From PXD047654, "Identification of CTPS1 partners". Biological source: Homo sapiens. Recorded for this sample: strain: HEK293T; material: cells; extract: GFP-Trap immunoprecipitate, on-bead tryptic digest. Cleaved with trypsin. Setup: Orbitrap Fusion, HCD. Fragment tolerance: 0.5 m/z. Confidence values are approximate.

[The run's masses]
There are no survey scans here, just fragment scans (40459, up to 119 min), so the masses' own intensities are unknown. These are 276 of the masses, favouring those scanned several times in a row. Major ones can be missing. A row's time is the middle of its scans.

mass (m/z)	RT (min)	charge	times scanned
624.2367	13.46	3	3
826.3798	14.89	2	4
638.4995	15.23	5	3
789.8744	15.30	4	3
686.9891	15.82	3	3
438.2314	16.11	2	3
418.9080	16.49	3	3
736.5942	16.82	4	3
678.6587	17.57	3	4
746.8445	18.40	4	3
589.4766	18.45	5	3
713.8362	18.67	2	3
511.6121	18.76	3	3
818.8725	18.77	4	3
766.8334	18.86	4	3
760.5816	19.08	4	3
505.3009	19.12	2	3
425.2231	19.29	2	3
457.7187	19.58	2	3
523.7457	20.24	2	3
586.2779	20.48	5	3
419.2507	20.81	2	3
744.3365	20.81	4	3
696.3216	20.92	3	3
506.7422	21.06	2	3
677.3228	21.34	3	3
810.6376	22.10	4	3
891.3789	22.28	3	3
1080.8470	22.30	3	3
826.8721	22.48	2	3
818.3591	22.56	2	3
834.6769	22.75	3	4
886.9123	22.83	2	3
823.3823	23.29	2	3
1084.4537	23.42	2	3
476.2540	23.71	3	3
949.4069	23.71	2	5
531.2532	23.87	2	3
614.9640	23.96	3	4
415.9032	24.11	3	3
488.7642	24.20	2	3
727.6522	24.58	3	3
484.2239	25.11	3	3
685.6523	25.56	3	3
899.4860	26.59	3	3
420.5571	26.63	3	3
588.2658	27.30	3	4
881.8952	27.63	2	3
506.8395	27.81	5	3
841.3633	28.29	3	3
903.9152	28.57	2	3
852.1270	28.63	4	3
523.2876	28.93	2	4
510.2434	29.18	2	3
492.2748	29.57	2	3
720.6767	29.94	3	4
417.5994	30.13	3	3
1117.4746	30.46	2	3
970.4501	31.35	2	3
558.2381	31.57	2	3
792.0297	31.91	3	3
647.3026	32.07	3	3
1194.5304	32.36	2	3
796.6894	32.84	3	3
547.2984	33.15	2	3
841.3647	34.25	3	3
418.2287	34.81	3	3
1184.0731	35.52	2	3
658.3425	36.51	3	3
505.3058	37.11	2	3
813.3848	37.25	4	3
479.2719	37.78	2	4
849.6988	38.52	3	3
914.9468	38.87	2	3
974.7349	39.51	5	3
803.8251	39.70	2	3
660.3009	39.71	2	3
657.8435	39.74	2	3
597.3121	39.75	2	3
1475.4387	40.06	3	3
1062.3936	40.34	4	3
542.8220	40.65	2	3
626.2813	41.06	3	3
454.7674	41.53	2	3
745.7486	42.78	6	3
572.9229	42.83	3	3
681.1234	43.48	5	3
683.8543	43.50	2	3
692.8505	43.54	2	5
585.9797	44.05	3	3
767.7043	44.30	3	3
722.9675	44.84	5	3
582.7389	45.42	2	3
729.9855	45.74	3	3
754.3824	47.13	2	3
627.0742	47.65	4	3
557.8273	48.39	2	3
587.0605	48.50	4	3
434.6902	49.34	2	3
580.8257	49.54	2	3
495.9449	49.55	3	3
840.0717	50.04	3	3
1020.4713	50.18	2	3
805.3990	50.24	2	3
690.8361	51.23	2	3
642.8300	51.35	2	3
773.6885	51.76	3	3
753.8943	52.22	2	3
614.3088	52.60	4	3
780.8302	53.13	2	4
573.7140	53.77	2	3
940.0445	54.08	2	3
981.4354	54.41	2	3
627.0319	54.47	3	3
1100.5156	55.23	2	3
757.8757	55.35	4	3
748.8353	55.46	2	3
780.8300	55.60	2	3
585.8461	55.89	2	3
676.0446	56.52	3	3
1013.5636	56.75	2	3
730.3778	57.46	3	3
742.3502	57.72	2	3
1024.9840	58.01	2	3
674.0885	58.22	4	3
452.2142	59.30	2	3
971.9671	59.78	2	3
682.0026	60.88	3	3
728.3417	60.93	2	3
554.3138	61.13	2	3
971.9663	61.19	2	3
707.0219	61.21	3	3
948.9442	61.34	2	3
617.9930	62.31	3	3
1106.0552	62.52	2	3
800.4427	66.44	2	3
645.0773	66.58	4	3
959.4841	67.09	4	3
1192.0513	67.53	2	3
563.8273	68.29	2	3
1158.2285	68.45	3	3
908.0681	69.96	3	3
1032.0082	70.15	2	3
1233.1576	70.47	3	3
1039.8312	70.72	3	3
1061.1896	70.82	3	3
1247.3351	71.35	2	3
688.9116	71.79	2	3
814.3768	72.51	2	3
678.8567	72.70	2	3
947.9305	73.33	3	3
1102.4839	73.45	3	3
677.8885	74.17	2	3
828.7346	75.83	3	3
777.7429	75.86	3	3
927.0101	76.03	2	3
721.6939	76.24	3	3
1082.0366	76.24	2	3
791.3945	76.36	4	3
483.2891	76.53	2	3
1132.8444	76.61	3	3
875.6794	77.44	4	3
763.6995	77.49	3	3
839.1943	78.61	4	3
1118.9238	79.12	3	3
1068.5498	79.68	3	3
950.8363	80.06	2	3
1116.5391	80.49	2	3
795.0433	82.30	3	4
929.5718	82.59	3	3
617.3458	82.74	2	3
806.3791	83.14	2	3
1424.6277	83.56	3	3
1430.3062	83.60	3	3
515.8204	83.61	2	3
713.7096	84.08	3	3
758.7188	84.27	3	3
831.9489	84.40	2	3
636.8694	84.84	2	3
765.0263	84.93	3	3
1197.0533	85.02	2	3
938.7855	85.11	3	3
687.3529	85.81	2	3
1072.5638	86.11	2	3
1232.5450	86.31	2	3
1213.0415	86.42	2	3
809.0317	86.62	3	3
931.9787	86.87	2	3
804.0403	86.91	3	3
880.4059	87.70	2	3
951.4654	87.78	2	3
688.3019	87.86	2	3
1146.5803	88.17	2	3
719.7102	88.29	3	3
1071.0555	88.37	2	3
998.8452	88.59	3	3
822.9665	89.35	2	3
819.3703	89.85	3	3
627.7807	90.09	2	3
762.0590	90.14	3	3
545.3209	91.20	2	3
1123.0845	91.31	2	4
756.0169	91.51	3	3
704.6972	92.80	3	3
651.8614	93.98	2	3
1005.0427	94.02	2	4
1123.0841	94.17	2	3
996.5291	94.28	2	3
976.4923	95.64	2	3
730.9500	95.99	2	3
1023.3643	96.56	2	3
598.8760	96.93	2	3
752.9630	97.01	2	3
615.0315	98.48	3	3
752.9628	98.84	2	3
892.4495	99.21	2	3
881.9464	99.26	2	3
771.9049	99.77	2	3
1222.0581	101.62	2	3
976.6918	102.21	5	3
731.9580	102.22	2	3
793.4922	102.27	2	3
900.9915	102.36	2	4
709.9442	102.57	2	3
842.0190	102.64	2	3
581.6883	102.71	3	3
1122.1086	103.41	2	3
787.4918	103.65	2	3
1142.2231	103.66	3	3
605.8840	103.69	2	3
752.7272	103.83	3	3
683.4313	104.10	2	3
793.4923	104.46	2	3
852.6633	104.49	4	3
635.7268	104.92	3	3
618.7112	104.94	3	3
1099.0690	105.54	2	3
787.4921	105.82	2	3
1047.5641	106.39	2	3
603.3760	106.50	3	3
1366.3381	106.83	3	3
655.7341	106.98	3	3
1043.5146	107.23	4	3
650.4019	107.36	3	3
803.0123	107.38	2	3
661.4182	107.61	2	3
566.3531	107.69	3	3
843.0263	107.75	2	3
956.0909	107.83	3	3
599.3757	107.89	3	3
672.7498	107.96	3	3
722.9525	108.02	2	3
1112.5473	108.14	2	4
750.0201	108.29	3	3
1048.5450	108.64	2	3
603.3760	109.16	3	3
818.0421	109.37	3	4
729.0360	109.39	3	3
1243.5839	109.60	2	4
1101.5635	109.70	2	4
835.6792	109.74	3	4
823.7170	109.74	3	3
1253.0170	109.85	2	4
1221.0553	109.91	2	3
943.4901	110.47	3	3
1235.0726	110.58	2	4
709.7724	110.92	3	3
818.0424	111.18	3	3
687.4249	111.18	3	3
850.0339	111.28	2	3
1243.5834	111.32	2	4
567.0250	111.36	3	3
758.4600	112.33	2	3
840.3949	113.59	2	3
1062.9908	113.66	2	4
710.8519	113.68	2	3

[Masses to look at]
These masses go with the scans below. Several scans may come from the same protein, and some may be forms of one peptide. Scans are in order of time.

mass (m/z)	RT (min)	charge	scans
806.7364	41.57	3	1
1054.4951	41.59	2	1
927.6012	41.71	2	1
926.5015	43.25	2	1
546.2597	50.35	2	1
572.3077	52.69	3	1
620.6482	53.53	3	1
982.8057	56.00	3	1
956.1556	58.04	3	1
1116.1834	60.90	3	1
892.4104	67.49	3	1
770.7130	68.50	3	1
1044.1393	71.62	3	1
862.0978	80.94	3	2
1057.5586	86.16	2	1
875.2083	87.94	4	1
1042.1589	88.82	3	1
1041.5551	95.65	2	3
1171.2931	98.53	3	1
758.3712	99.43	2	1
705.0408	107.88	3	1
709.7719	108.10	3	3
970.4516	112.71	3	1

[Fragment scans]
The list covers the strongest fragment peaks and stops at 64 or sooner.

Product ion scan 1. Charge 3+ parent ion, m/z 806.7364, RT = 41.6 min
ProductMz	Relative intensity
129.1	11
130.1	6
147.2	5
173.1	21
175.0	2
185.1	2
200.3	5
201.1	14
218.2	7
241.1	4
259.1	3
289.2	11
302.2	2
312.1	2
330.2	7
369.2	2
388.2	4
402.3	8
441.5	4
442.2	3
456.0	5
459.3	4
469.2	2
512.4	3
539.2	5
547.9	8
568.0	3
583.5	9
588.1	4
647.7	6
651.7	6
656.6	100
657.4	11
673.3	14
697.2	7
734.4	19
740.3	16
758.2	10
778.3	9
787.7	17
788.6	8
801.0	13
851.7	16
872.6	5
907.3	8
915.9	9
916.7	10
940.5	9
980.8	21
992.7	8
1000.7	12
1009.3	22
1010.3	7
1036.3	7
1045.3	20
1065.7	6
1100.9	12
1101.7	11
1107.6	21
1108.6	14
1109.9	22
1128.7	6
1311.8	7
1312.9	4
Best hit: SLEEEEKFDPNERYLHLAAK
Estimated probability: 99%
Fragment matches:
y1 +K	147.2
y2 +A	218.2
y3 +A	289.2
y4 +L	402.3
y11	1311.8
y11++	656.6
y13++ +FD	787.7
y14++ +K	851.7
y15++ +E	915.9
y16++ +E	980.8
y17++ +E	1045.3
y17+++	697.2
y18++ +E	1109.9
y18+++	740.3
b2 +SL	201.1
b3 +E	330.2
b4 +E	459.3
b5 +E	588.1
b9	1107.6
b15++	940.5
b16++ +H	1009.3
b16+++	673.3
b17++ +L	1065.7
b19+++ +AA	758.2
y1-H2O	129.1
y2-H2O	200.3
b3-H2O	312.1
a2	173.1
a3	302.2
p-H2O+++	801.0
b9 isotope	1108.6
y11 isotope	1312.9

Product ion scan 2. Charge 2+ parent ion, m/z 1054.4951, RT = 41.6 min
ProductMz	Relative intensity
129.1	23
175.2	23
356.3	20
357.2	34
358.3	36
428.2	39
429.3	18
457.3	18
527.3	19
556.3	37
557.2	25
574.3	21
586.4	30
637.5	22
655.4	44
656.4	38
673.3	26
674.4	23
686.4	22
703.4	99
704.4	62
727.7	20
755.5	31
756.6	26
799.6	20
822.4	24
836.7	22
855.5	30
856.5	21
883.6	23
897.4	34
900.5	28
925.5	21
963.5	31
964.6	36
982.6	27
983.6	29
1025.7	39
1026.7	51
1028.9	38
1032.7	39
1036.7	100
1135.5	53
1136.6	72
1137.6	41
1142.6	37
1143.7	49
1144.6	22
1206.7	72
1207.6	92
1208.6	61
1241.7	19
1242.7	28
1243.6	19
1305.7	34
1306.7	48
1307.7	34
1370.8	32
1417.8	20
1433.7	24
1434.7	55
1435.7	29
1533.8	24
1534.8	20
Best hit: no peptide assigned

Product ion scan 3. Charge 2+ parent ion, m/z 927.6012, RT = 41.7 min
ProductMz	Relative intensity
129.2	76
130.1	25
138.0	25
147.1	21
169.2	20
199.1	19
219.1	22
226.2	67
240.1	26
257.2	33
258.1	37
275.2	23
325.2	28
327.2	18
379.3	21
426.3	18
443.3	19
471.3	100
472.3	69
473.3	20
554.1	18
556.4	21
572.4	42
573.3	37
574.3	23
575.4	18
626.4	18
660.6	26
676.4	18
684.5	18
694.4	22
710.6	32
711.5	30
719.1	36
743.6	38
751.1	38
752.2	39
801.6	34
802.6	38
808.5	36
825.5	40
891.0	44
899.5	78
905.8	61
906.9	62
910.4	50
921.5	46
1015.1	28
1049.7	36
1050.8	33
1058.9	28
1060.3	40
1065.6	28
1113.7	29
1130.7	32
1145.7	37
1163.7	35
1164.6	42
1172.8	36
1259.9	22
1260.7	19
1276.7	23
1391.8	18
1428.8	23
Best hit: no peptide assigned

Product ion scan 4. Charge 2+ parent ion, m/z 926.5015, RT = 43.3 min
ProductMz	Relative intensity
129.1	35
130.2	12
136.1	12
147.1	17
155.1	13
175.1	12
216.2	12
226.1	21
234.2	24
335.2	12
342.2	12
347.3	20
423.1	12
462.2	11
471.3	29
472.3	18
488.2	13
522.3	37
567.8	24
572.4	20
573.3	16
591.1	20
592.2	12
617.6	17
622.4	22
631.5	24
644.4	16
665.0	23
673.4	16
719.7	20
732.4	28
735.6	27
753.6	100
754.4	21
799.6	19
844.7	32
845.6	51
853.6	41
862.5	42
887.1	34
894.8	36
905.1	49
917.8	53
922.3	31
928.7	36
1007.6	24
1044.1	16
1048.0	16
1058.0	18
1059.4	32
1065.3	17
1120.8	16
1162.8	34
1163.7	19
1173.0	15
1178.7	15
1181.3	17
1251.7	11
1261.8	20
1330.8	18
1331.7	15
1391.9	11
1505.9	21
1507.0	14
Best hit: VREHPLLGPYVEDLSK
Estimated probability: 99%
Fragment matches:
y1 +K	147.1
y2 +S	234.2
y3 +L	347.3
y4 +D	462.2
y7 +YVE	853.6
y9 +GP	1007.6
y10 +L	1120.8
y11++ +L	617.6
y12 +P	1330.8
b4	522.3
b6 +PL	732.4
b7 +L	845.6
b10 +GPY	1162.8
b11 +V	1261.8
b11++	631.5
b13 +ED	1505.9
b13++	753.6
y1-H2O	129.1
y2-H2O	216.2
y6-NH3	673.4
p-H2O++	917.8
immonium Y	136.1
b10 isotope	1163.7
y12 isotope	1331.7
b13 isotope	1507.0

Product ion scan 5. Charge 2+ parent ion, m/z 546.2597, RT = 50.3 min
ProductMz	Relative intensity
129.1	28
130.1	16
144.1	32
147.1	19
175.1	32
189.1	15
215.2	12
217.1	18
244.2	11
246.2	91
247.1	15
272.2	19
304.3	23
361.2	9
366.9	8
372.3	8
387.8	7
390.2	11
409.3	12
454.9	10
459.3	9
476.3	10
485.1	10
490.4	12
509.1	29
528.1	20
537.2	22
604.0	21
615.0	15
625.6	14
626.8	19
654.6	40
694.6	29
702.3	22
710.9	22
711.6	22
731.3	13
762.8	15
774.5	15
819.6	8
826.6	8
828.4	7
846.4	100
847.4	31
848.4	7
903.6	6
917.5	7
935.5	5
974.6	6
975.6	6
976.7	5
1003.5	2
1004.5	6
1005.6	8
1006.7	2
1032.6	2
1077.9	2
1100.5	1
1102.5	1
Best hit: SGTDAPTTWR
Estimated probability: 90%
Fragment matches:
y1 +R	175.1
y7	846.4
y9 +GT	1004.5
b3 +SGT	246.2
b9	917.5
y7-H2O	828.4
y2 or b4	361.2
y6 or b8	731.3
p-H2O++	537.2
y7 isotope	847.4

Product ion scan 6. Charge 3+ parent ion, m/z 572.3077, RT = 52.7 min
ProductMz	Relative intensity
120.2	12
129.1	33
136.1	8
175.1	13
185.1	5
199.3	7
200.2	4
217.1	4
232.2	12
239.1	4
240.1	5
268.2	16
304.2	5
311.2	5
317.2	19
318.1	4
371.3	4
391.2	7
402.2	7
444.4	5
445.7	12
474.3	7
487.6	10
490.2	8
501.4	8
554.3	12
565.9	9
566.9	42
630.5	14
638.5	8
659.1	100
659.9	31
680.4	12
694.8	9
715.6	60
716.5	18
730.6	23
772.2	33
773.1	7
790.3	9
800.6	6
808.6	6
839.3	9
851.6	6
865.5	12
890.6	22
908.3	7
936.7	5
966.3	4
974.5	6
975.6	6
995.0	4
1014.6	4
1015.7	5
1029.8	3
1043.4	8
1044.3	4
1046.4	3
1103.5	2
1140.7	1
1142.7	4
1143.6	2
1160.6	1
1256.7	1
Best hit: ATLLGEELASAAAARDR
Estimated probability: 99%
Fragment matches:
y1 +R	175.1
y7	730.6
y10++ +LAS	501.4
y11++ +E	565.9
y12++ +E	630.5
y14++ +LG	715.6
y15++ +L	772.2
b3-H2O	268.2
y13++ or y6	659.1

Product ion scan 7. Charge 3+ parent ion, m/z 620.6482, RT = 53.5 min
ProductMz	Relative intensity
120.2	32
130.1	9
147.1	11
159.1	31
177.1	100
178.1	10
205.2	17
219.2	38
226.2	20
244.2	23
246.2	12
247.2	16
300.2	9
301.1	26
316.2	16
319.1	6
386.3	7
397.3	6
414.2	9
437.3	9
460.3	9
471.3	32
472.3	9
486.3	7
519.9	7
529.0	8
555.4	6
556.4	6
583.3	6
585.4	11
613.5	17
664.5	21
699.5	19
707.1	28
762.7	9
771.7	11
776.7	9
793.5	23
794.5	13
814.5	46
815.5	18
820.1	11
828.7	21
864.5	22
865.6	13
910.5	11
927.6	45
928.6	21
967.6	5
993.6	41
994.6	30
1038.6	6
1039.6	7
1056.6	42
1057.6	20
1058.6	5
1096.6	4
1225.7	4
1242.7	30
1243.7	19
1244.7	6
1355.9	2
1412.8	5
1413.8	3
Best hit: GFNEGLWEIDNNPKVK
Estimated probability: 99%
Fragment matches:
y1 +K	147.1
y2 +V	246.2
y4 +PK	471.3
y5 +N	585.4
y6 +N	699.5
y7 +D	814.5
y8 +I	927.6
y9 +E	1056.6
y9++	529.0
y10 +W	1242.7
y11 +L	1355.9
y12 +G	1412.8
y12++	707.1
y13++ +E	771.7
y14++ +N	828.7
b2 +GF	205.2
b3 +N	319.1
y1-NH3	130.1
y8-NH3	910.5
y9-H2O	1038.6
y9-NH3	1039.6
y9-H2O++	519.9
y10-NH3	1225.7
b3-H2O	301.1
a2	177.1
immonium F	120.2
immonium W	159.1
y4 isotope	472.3
y7 isotope	815.5
y8 isotope	928.6
y9 isotope	1057.6
y10 isotope	1243.7
y12 isotope	1413.8

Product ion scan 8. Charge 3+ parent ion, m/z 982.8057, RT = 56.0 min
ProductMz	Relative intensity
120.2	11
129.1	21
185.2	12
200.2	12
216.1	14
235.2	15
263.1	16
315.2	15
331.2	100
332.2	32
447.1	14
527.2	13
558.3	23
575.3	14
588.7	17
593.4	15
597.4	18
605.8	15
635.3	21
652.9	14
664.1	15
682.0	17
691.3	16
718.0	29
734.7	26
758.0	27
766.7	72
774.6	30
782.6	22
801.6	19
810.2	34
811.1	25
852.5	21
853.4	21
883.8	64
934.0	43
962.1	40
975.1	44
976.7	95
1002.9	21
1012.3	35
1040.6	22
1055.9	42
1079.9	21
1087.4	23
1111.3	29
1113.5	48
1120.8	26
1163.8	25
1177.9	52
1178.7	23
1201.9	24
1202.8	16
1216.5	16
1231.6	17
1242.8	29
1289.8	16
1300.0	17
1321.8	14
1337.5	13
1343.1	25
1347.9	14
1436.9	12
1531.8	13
Best hit: FDSNEEDSASVFSPSFGLKQTDKVPSK
Estimated probability: 99%
Fragment matches:
y3 +PSK	331.2
y5 +KV	558.3
y7 +TD	774.6
y12	1347.9
y13++ +S	718.0
y14 +P	1531.8
y14++	766.7
y15++ +S	810.2
y16++ +F	883.8
y18++ +SV	976.7
y19++ +A	1012.3
y20++ +S	1055.9
y21++ +D	1113.5
y22++ +E	1177.9
y25++ +SNE	1343.1
y26+++ +D	934.0
b2 +FD	263.1
b5 +SNE	593.4
b20++	1087.4
y1-H2O	129.1
b4-NH3	447.1
b5-H2O	575.3
a2	235.2
y2-H2O or y4++	216.1
immonium F	120.2

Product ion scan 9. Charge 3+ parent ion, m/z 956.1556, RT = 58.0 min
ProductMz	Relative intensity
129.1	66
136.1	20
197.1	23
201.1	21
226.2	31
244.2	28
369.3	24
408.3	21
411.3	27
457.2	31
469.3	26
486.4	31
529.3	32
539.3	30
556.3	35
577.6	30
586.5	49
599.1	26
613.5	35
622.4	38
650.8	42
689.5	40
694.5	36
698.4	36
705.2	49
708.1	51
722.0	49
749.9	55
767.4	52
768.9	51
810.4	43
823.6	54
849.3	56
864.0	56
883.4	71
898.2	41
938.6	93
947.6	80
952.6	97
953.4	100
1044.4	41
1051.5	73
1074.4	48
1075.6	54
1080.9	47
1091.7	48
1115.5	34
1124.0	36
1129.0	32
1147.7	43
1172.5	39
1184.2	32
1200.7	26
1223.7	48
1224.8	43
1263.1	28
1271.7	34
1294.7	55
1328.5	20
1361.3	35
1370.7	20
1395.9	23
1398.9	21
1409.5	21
Best hit: AEKQVETEEAGVVTTATASVNLKVS[+79.9663]PK
Estimated probability: 95%
Fragment matches:
y2 +PK	244.2
y3 +S[+79.9663]	411.3
y9	1051.5
y11 +TA	1223.7
y12 +A	1294.7
y13 +T	1395.9
y13++	698.4
y20+++	694.5
y21++ +T	1091.7
b2 +AE	201.1
b4 +KQ	457.2
b5 +V	556.3
b9	1044.4
b10 +A	1115.5
b11 +G	1172.5
b12 +V	1271.7
b13 +V	1370.7
y1-H2O	129.1
y2-H2O	226.2
y7-H3PO4	767.4
y12-H3PO4++	599.1
b25-H3PO4++	1263.1
y11 isotope	1224.8

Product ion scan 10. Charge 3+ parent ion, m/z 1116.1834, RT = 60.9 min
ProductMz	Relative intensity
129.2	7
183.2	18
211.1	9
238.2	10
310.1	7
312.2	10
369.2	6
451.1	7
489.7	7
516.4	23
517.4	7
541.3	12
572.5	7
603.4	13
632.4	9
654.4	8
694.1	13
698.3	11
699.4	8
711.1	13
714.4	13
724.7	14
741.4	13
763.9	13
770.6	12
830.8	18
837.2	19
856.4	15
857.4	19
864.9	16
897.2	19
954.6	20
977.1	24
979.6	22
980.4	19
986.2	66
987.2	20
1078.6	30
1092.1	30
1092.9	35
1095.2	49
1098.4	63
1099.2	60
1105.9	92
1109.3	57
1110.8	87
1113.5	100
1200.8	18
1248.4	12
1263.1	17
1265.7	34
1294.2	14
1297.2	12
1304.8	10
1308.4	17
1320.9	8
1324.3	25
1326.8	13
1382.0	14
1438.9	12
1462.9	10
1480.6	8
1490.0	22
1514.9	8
Best hit: ASPITNDGEDEFVPSDGLDKDEYTFSPGKSK selected as M+1
Estimated probability: 90%
Fragment matches:
y5	516.4
y6 +S	603.4
y10++	572.5
y12++ +KD	694.1
y18++	986.2
y20++ +FV	1109.3
y24++	1324.3
y25++ +D	1382.0
y26++ +N	1438.9
y30+++	1092.1
b4	369.2
b23++	1248.4
y1-H2O	129.2
y18-H2O++	977.1
b3-H2O	238.2
b17-H2O++ or a9	857.4
y5 isotope	517.4

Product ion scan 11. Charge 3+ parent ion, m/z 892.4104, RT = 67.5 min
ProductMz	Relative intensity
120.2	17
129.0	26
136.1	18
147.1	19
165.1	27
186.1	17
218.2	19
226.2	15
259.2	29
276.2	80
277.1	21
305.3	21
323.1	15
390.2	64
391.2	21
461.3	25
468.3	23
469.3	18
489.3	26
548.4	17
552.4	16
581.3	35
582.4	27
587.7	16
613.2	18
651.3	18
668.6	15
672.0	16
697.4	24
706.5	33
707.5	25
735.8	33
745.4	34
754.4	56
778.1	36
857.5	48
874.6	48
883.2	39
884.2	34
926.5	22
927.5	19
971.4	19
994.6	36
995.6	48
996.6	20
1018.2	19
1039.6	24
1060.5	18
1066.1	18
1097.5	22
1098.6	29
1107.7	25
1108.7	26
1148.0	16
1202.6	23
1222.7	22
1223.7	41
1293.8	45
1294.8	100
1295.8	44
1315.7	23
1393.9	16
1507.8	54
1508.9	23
Best hit: SLEAM[+15.9949]MSAAMGADFHFSSTLGIQEK
Estimated probability: 50%
Other candidates: SLEAMM[+15.9949]SAAMGADFHFSSTLGIQEK (prob. 10%)
Positional isomers that this scan does not fully resolve.
Fragment matches (top candidate):
y1 +K	147.1
y2 +E	276.2
y12	1393.9
y12++	697.4
y24++	1294.8
b5	548.4
b10	1039.6
b16++	857.5
y1-H2O	129.0
b14-H2O++	706.5
a6	651.3
y2-NH3 or y4++	259.2
immonium F	120.2

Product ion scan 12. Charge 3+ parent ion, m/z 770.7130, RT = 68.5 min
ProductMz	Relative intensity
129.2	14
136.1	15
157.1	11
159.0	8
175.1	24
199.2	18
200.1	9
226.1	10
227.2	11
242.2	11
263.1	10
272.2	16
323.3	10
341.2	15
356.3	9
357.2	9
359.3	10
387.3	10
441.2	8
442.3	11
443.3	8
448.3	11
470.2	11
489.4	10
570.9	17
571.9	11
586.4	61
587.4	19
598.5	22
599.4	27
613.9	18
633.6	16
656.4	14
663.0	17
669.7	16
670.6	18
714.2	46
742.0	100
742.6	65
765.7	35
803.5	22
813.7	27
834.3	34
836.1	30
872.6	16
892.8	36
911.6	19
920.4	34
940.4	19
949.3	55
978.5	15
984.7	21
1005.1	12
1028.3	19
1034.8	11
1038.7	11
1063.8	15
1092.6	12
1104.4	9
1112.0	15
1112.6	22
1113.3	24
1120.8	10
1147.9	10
Best hit: no confident match

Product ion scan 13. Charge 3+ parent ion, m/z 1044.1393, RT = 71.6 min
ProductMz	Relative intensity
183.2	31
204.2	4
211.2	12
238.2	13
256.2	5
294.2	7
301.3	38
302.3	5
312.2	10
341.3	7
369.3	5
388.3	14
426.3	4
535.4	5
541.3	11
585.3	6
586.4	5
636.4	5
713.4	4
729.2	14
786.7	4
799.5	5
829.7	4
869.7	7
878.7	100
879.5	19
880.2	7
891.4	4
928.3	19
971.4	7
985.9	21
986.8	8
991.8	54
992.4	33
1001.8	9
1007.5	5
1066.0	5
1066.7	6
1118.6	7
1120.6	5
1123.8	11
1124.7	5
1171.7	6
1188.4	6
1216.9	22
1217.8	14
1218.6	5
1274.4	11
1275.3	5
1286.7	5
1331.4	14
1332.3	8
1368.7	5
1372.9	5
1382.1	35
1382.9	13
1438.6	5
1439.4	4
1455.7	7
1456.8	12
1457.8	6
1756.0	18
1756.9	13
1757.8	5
Best hit: ASPITNDGEDEFVPSDGLDKDEYTFSPGK
Estimated probability: 99%
Fragment matches:
y2 +GK	204.2
y3 +P	301.3
y4 +S	388.3
y5 +F	535.4
y6 +T	636.4
y7 +Y	799.5
y10 +KDE	1171.7
y11 +D	1286.7
y13 +GL	1456.8
y13++	729.2
y16 +PSD	1756.0
y16++	878.7
y18++ +FV	1001.8
y19++ +E	1066.0
y20++ +D	1123.8
y22++ +GE	1216.9
y23++ +D	1274.4
y24++ +N	1331.4
y25++ +T	1382.1
y27+++ +PI	991.8
b3 +ASP	256.2
b4 +I	369.3
b3-H2O	238.2
b19-H2O++	971.4
a4	341.3
y17++ or y8	928.3
y13 isotope	1457.8
y16 isotope	1756.9

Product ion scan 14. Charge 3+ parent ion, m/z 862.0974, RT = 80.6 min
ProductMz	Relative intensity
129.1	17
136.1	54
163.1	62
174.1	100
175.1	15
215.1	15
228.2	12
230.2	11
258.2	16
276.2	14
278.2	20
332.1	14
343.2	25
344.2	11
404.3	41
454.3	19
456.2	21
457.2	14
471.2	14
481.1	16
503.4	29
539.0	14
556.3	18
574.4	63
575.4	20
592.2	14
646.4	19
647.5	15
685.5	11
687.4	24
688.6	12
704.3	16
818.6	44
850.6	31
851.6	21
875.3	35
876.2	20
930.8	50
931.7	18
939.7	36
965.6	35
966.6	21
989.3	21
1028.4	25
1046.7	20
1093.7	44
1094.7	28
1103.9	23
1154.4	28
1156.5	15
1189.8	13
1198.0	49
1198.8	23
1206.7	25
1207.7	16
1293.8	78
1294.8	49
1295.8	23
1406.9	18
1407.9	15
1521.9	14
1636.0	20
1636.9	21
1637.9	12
Best hit: no peptide assigned

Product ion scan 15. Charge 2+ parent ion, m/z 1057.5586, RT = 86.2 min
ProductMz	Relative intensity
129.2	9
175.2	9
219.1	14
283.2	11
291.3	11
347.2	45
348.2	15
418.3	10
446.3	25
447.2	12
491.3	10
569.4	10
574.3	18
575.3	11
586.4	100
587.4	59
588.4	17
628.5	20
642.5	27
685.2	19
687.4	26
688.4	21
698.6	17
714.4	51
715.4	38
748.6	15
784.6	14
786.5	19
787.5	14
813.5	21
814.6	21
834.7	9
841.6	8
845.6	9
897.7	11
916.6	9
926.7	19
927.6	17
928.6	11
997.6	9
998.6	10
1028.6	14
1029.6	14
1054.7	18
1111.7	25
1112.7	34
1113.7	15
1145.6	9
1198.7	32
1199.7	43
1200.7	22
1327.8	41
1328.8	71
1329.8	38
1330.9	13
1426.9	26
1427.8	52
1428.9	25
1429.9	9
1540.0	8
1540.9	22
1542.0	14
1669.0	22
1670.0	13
Best hit: no peptide assigned

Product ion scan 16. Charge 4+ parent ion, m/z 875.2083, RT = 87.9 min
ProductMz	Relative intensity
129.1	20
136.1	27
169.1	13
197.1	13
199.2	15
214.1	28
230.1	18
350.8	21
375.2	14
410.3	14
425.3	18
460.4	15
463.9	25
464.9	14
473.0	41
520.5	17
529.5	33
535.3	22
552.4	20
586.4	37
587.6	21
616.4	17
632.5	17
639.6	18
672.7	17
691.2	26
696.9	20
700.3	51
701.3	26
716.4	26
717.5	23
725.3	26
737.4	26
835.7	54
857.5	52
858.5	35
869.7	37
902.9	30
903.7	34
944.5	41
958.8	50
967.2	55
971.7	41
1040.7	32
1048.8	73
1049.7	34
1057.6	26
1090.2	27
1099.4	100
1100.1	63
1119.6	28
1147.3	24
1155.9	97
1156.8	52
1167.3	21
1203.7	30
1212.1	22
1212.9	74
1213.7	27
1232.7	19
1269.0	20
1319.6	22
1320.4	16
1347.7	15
Best hit: QIVTQYQTIILTYQENLTDLHQYRGPSFK
Estimated probability: 99%
Fragment matches:
y5	535.3
y6 +R	691.2
y9 +HQY	1119.6
y10 +L	1232.7
y11 +D	1347.7
y15++	902.9
y16++ +Q	967.2
y17++ +Y	1048.8
y18++ +T	1099.4
y19++ +L	1155.9
y20++ +I	1212.1
y21++ +I	1269.0
y22++ +T	1319.6
y1-H2O	129.1
y18-H2O++	1090.2
b4-NH3	425.3
b5-H2O	552.4
b6-NH3	716.4
b8-H2O	944.5
b9-H2O	1057.6
a2	214.1
immonium Y	136.1

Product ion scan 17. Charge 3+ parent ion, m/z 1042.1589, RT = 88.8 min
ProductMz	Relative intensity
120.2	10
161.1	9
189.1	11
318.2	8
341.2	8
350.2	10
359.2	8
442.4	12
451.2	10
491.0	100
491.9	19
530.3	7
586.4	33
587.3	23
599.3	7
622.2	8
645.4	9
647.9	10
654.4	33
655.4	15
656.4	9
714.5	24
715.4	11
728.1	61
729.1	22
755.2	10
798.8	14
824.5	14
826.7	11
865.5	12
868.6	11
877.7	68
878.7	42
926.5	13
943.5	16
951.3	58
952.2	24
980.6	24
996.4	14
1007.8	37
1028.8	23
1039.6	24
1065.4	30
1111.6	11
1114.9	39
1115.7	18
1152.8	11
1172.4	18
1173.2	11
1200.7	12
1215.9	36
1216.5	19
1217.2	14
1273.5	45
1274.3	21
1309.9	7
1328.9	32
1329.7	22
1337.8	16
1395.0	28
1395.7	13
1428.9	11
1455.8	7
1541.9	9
Best hit: TSFDQDSDVDIFPSDFPTEPPSLPRTGR selected as M+1
Estimated probability: 95%
Fragment matches:
y5	586.4
y6++ +L	350.2
y8++ +PS	442.4
y9 +P	980.6
y9++	491.0
y12++ +PTE	654.4
y13++ +F	728.1
y16++ +PSD	877.7
y17++ +F	951.3
y19++ +DI	1065.4
y20++ +V	1114.9
y21++ +D	1172.4
y22++ +S	1215.9
y23++ +D	1273.5
y25++ +DQ	1395.0
b2 +TS	189.1
b4 +FD	451.2
y6-H2O++	341.2
y8-H2O	865.5
b3-H2O	318.2
a2	161.1
y18++ or b18++	1007.8
immonium F	120.2

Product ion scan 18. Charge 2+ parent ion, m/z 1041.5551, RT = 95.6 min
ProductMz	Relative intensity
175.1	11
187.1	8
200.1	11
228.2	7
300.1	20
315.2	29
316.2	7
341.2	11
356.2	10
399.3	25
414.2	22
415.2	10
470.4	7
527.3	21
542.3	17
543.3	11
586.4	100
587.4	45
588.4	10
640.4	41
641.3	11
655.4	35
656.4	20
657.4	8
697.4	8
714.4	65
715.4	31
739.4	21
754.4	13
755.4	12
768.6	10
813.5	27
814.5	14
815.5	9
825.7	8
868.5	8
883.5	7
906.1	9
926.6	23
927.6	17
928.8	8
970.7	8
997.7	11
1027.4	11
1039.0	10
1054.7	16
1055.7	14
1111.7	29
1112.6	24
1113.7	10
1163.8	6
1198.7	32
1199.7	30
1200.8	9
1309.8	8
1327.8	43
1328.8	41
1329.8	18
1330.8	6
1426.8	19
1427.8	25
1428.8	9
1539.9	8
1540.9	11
Best hit: QAWVSQGGGAKAGDLQVRPR selected as M+1
Estimated probability: 45%
Other candidates: IMPLELKTGKESNSIEHR (prob. 20%)
The evidence is split between these peptides.
Fragment matches (top candidate):
y1 +R	175.1
y4 +VRP	527.3
y5 +Q	655.4
y6 +L	768.6
y7 +D	883.5
b2 +QA	200.1
b13	1198.7
b15 +DL	1426.8
b7-H2O	739.4
b13 isotope	1199.7

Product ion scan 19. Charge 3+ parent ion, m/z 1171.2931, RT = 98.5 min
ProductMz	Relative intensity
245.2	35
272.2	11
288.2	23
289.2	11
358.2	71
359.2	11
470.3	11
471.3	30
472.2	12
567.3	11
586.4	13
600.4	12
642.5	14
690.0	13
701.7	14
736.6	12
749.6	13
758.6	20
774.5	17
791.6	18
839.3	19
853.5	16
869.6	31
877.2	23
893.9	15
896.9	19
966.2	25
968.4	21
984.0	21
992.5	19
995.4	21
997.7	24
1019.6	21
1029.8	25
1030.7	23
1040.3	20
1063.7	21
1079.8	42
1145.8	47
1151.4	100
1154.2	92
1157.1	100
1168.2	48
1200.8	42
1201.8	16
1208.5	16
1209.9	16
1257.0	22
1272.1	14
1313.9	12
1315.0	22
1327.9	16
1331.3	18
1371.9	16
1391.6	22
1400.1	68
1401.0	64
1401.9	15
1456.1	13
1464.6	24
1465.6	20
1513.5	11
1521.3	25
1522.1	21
Best hit: DELILEGNDIELVSNSAALIQQATTVKN[+0.9840]KDIR
Estimated probability: 40%
Other candidates: DELILEGNDIELVSNSAALIQQ[+0.9840]ATTVKNKDIR (prob. 15%); DELILEGNDIELVSN[+0.9840]SAALIQQATTVKNKDIR (prob. 15%); DELILEGNDIELVSNSAALIQ[+0.9840]QATTVKNKDIR (prob. 10%)
Positional isomers that this scan does not fully resolve.
Fragment matches (top candidate):
y2 +IR	288.2
y6	774.5
y13++	758.6
y20++	1079.8
y22++ +EL	1200.8
y24++ +DI	1315.0
y25++ +N	1371.9
y26++ +G	1400.1
y27++ +E	1464.6
y28++ +L	1521.3
b2 +DE	245.2
b3 +L	358.2
b4 +I	471.3
y24+++ or y16-H2O++	877.2
b3 isotope	359.2
b4 isotope	472.2

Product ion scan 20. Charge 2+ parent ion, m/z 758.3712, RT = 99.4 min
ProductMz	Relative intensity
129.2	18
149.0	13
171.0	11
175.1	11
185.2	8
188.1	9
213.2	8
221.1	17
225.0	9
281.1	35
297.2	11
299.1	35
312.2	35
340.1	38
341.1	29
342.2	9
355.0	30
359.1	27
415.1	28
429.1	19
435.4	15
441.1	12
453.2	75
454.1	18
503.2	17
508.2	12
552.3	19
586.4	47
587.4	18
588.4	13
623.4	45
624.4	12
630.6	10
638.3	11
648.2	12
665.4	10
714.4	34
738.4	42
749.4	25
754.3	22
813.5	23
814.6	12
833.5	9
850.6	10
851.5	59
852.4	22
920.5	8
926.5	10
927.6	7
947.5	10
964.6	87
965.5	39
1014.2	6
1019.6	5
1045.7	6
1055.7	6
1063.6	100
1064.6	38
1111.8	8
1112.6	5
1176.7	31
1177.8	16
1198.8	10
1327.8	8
Best hit: [-17.0265]-QEVPEVTLSPDYR
Estimated probability: 75%
Fragment matches:
y1 +R	175.1
y3 +DY	453.2
y7	851.5
y10 +PEV	1176.7
y11++ +V	638.3
b3 +[-17.0265]-QEV	340.1
b6 +PEV	665.4
b10	1063.6
y7-H2O	833.5
b10-H2O	1045.7
a2	213.2
a3	312.2
y3 isotope	454.1
y7 isotope	852.4
b10 isotope	1064.6
y10 isotope	1177.8

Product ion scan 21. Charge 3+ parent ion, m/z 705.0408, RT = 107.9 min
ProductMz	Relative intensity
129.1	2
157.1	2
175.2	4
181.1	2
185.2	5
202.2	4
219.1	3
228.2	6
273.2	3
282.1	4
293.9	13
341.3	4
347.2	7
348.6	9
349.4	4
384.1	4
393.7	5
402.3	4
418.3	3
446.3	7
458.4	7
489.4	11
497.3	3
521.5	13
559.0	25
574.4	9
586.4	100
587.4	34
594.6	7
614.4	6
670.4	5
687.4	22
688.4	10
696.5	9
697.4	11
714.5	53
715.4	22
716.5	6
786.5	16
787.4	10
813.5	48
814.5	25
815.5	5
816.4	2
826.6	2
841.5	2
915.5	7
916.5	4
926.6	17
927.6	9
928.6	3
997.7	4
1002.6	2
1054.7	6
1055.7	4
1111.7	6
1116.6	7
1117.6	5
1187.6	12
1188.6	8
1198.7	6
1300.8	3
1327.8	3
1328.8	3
Best hit: no peptide assigned

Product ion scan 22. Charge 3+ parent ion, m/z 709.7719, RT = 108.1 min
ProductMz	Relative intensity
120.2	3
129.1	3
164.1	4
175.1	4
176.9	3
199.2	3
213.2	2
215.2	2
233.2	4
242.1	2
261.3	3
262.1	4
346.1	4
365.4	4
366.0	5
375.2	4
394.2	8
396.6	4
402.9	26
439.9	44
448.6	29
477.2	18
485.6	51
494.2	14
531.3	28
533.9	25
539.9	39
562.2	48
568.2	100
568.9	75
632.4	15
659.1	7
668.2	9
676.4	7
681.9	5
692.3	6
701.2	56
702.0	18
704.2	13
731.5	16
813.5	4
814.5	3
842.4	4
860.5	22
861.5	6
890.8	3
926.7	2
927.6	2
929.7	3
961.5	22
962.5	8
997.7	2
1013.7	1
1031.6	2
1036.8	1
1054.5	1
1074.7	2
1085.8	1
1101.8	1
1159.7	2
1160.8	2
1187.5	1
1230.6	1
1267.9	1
Best hit: no reliable match

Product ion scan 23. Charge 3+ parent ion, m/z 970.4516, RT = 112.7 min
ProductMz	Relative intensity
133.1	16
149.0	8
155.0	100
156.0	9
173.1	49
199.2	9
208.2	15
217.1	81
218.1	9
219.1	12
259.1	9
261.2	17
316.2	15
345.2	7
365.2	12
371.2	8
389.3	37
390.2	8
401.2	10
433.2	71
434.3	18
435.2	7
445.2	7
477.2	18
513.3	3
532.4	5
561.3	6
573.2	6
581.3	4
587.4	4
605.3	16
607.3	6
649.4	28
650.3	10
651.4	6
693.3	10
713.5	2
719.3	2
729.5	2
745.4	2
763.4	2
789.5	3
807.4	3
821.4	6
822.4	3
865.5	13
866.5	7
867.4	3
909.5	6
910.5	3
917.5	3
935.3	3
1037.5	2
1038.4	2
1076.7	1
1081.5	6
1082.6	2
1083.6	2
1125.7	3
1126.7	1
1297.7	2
Best hit: unidentified

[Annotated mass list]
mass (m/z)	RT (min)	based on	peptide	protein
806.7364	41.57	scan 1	SLEEEEKFDPNERYLHLAAK	DHX29
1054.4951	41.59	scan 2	unlabelled	-
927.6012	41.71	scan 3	unlabelled	-
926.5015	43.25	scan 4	VREHPLLGPYVEDLSK	KIF1A (or a close relative)
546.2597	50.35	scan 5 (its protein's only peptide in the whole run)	SGTDAPTTWR	TBC1D2B (rests on one peptide)
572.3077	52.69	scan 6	ATLLGEELASAAAARDR	CALCOCO1
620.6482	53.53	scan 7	GFNEGLWEIDNNPKVK	PSIP1
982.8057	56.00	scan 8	FDSNEEDSASVFSPSFGLKQTDKVPSK	TOP2B
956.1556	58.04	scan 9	AEKQVETEEAGVVTTATASVNLKVS[+79.9663]PK	PSIP1
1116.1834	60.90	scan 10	ASPITNDGEDEFVPSDGLDKDEYTFSPGKSK selected as M+1	TOP2B
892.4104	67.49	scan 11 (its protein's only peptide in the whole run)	SLEAM[+15.9949]MSAAMGADFHFSSTLGIQEK (only a guess)	GPN2, if the peptide is right (rests on one peptide)
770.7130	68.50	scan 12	unlabelled	-
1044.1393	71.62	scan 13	ASPITNDGEDEFVPSDGLDKDEYTFSPGK	TOP2B
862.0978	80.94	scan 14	unlabelled	-
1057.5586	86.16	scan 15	unlabelled	-
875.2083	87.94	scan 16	QIVTQYQTIILTYQENLTDLHQYRGPSFK	INPP4A
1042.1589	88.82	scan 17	TSFDQDSDVDIFPSDFPTEPPSLPRTGR selected as M+1	TOP2B
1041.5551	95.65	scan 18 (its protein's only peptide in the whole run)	QAWVSQGGGAKAGDLQVRPR selected as M+1 (only a guess)	VWC2, if the peptide is right (rests on one peptide)
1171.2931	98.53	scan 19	DELILEGNDIELVSNSAALIQQATTVKN[+0.9840]KDIR (only a guess)	RPL9, if the peptide is right
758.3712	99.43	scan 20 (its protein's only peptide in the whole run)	[-17.0265]-QEVPEVTLSPDYR (uncertain)	PLEKHG4, if the peptide is right (rests on one peptide)
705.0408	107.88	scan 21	unlabelled	-
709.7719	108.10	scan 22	unlabelled	-
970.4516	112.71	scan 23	unlabelled	-

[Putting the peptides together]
- Scans 7 and 9: 2 peptides of PC4 and SFRS1-interacting protein (PSIP1, O75475). These scans cover residues 76-91 and 153-179 of its 530 residues.
- Scans 8, 10, 13 and 17: 4 peptides of DNA topoisomerase 2-beta (TOP2B, Q02880). These scans cover residues 1399-1429, 1464-1490 and 1575-1602 of its 1626 residues.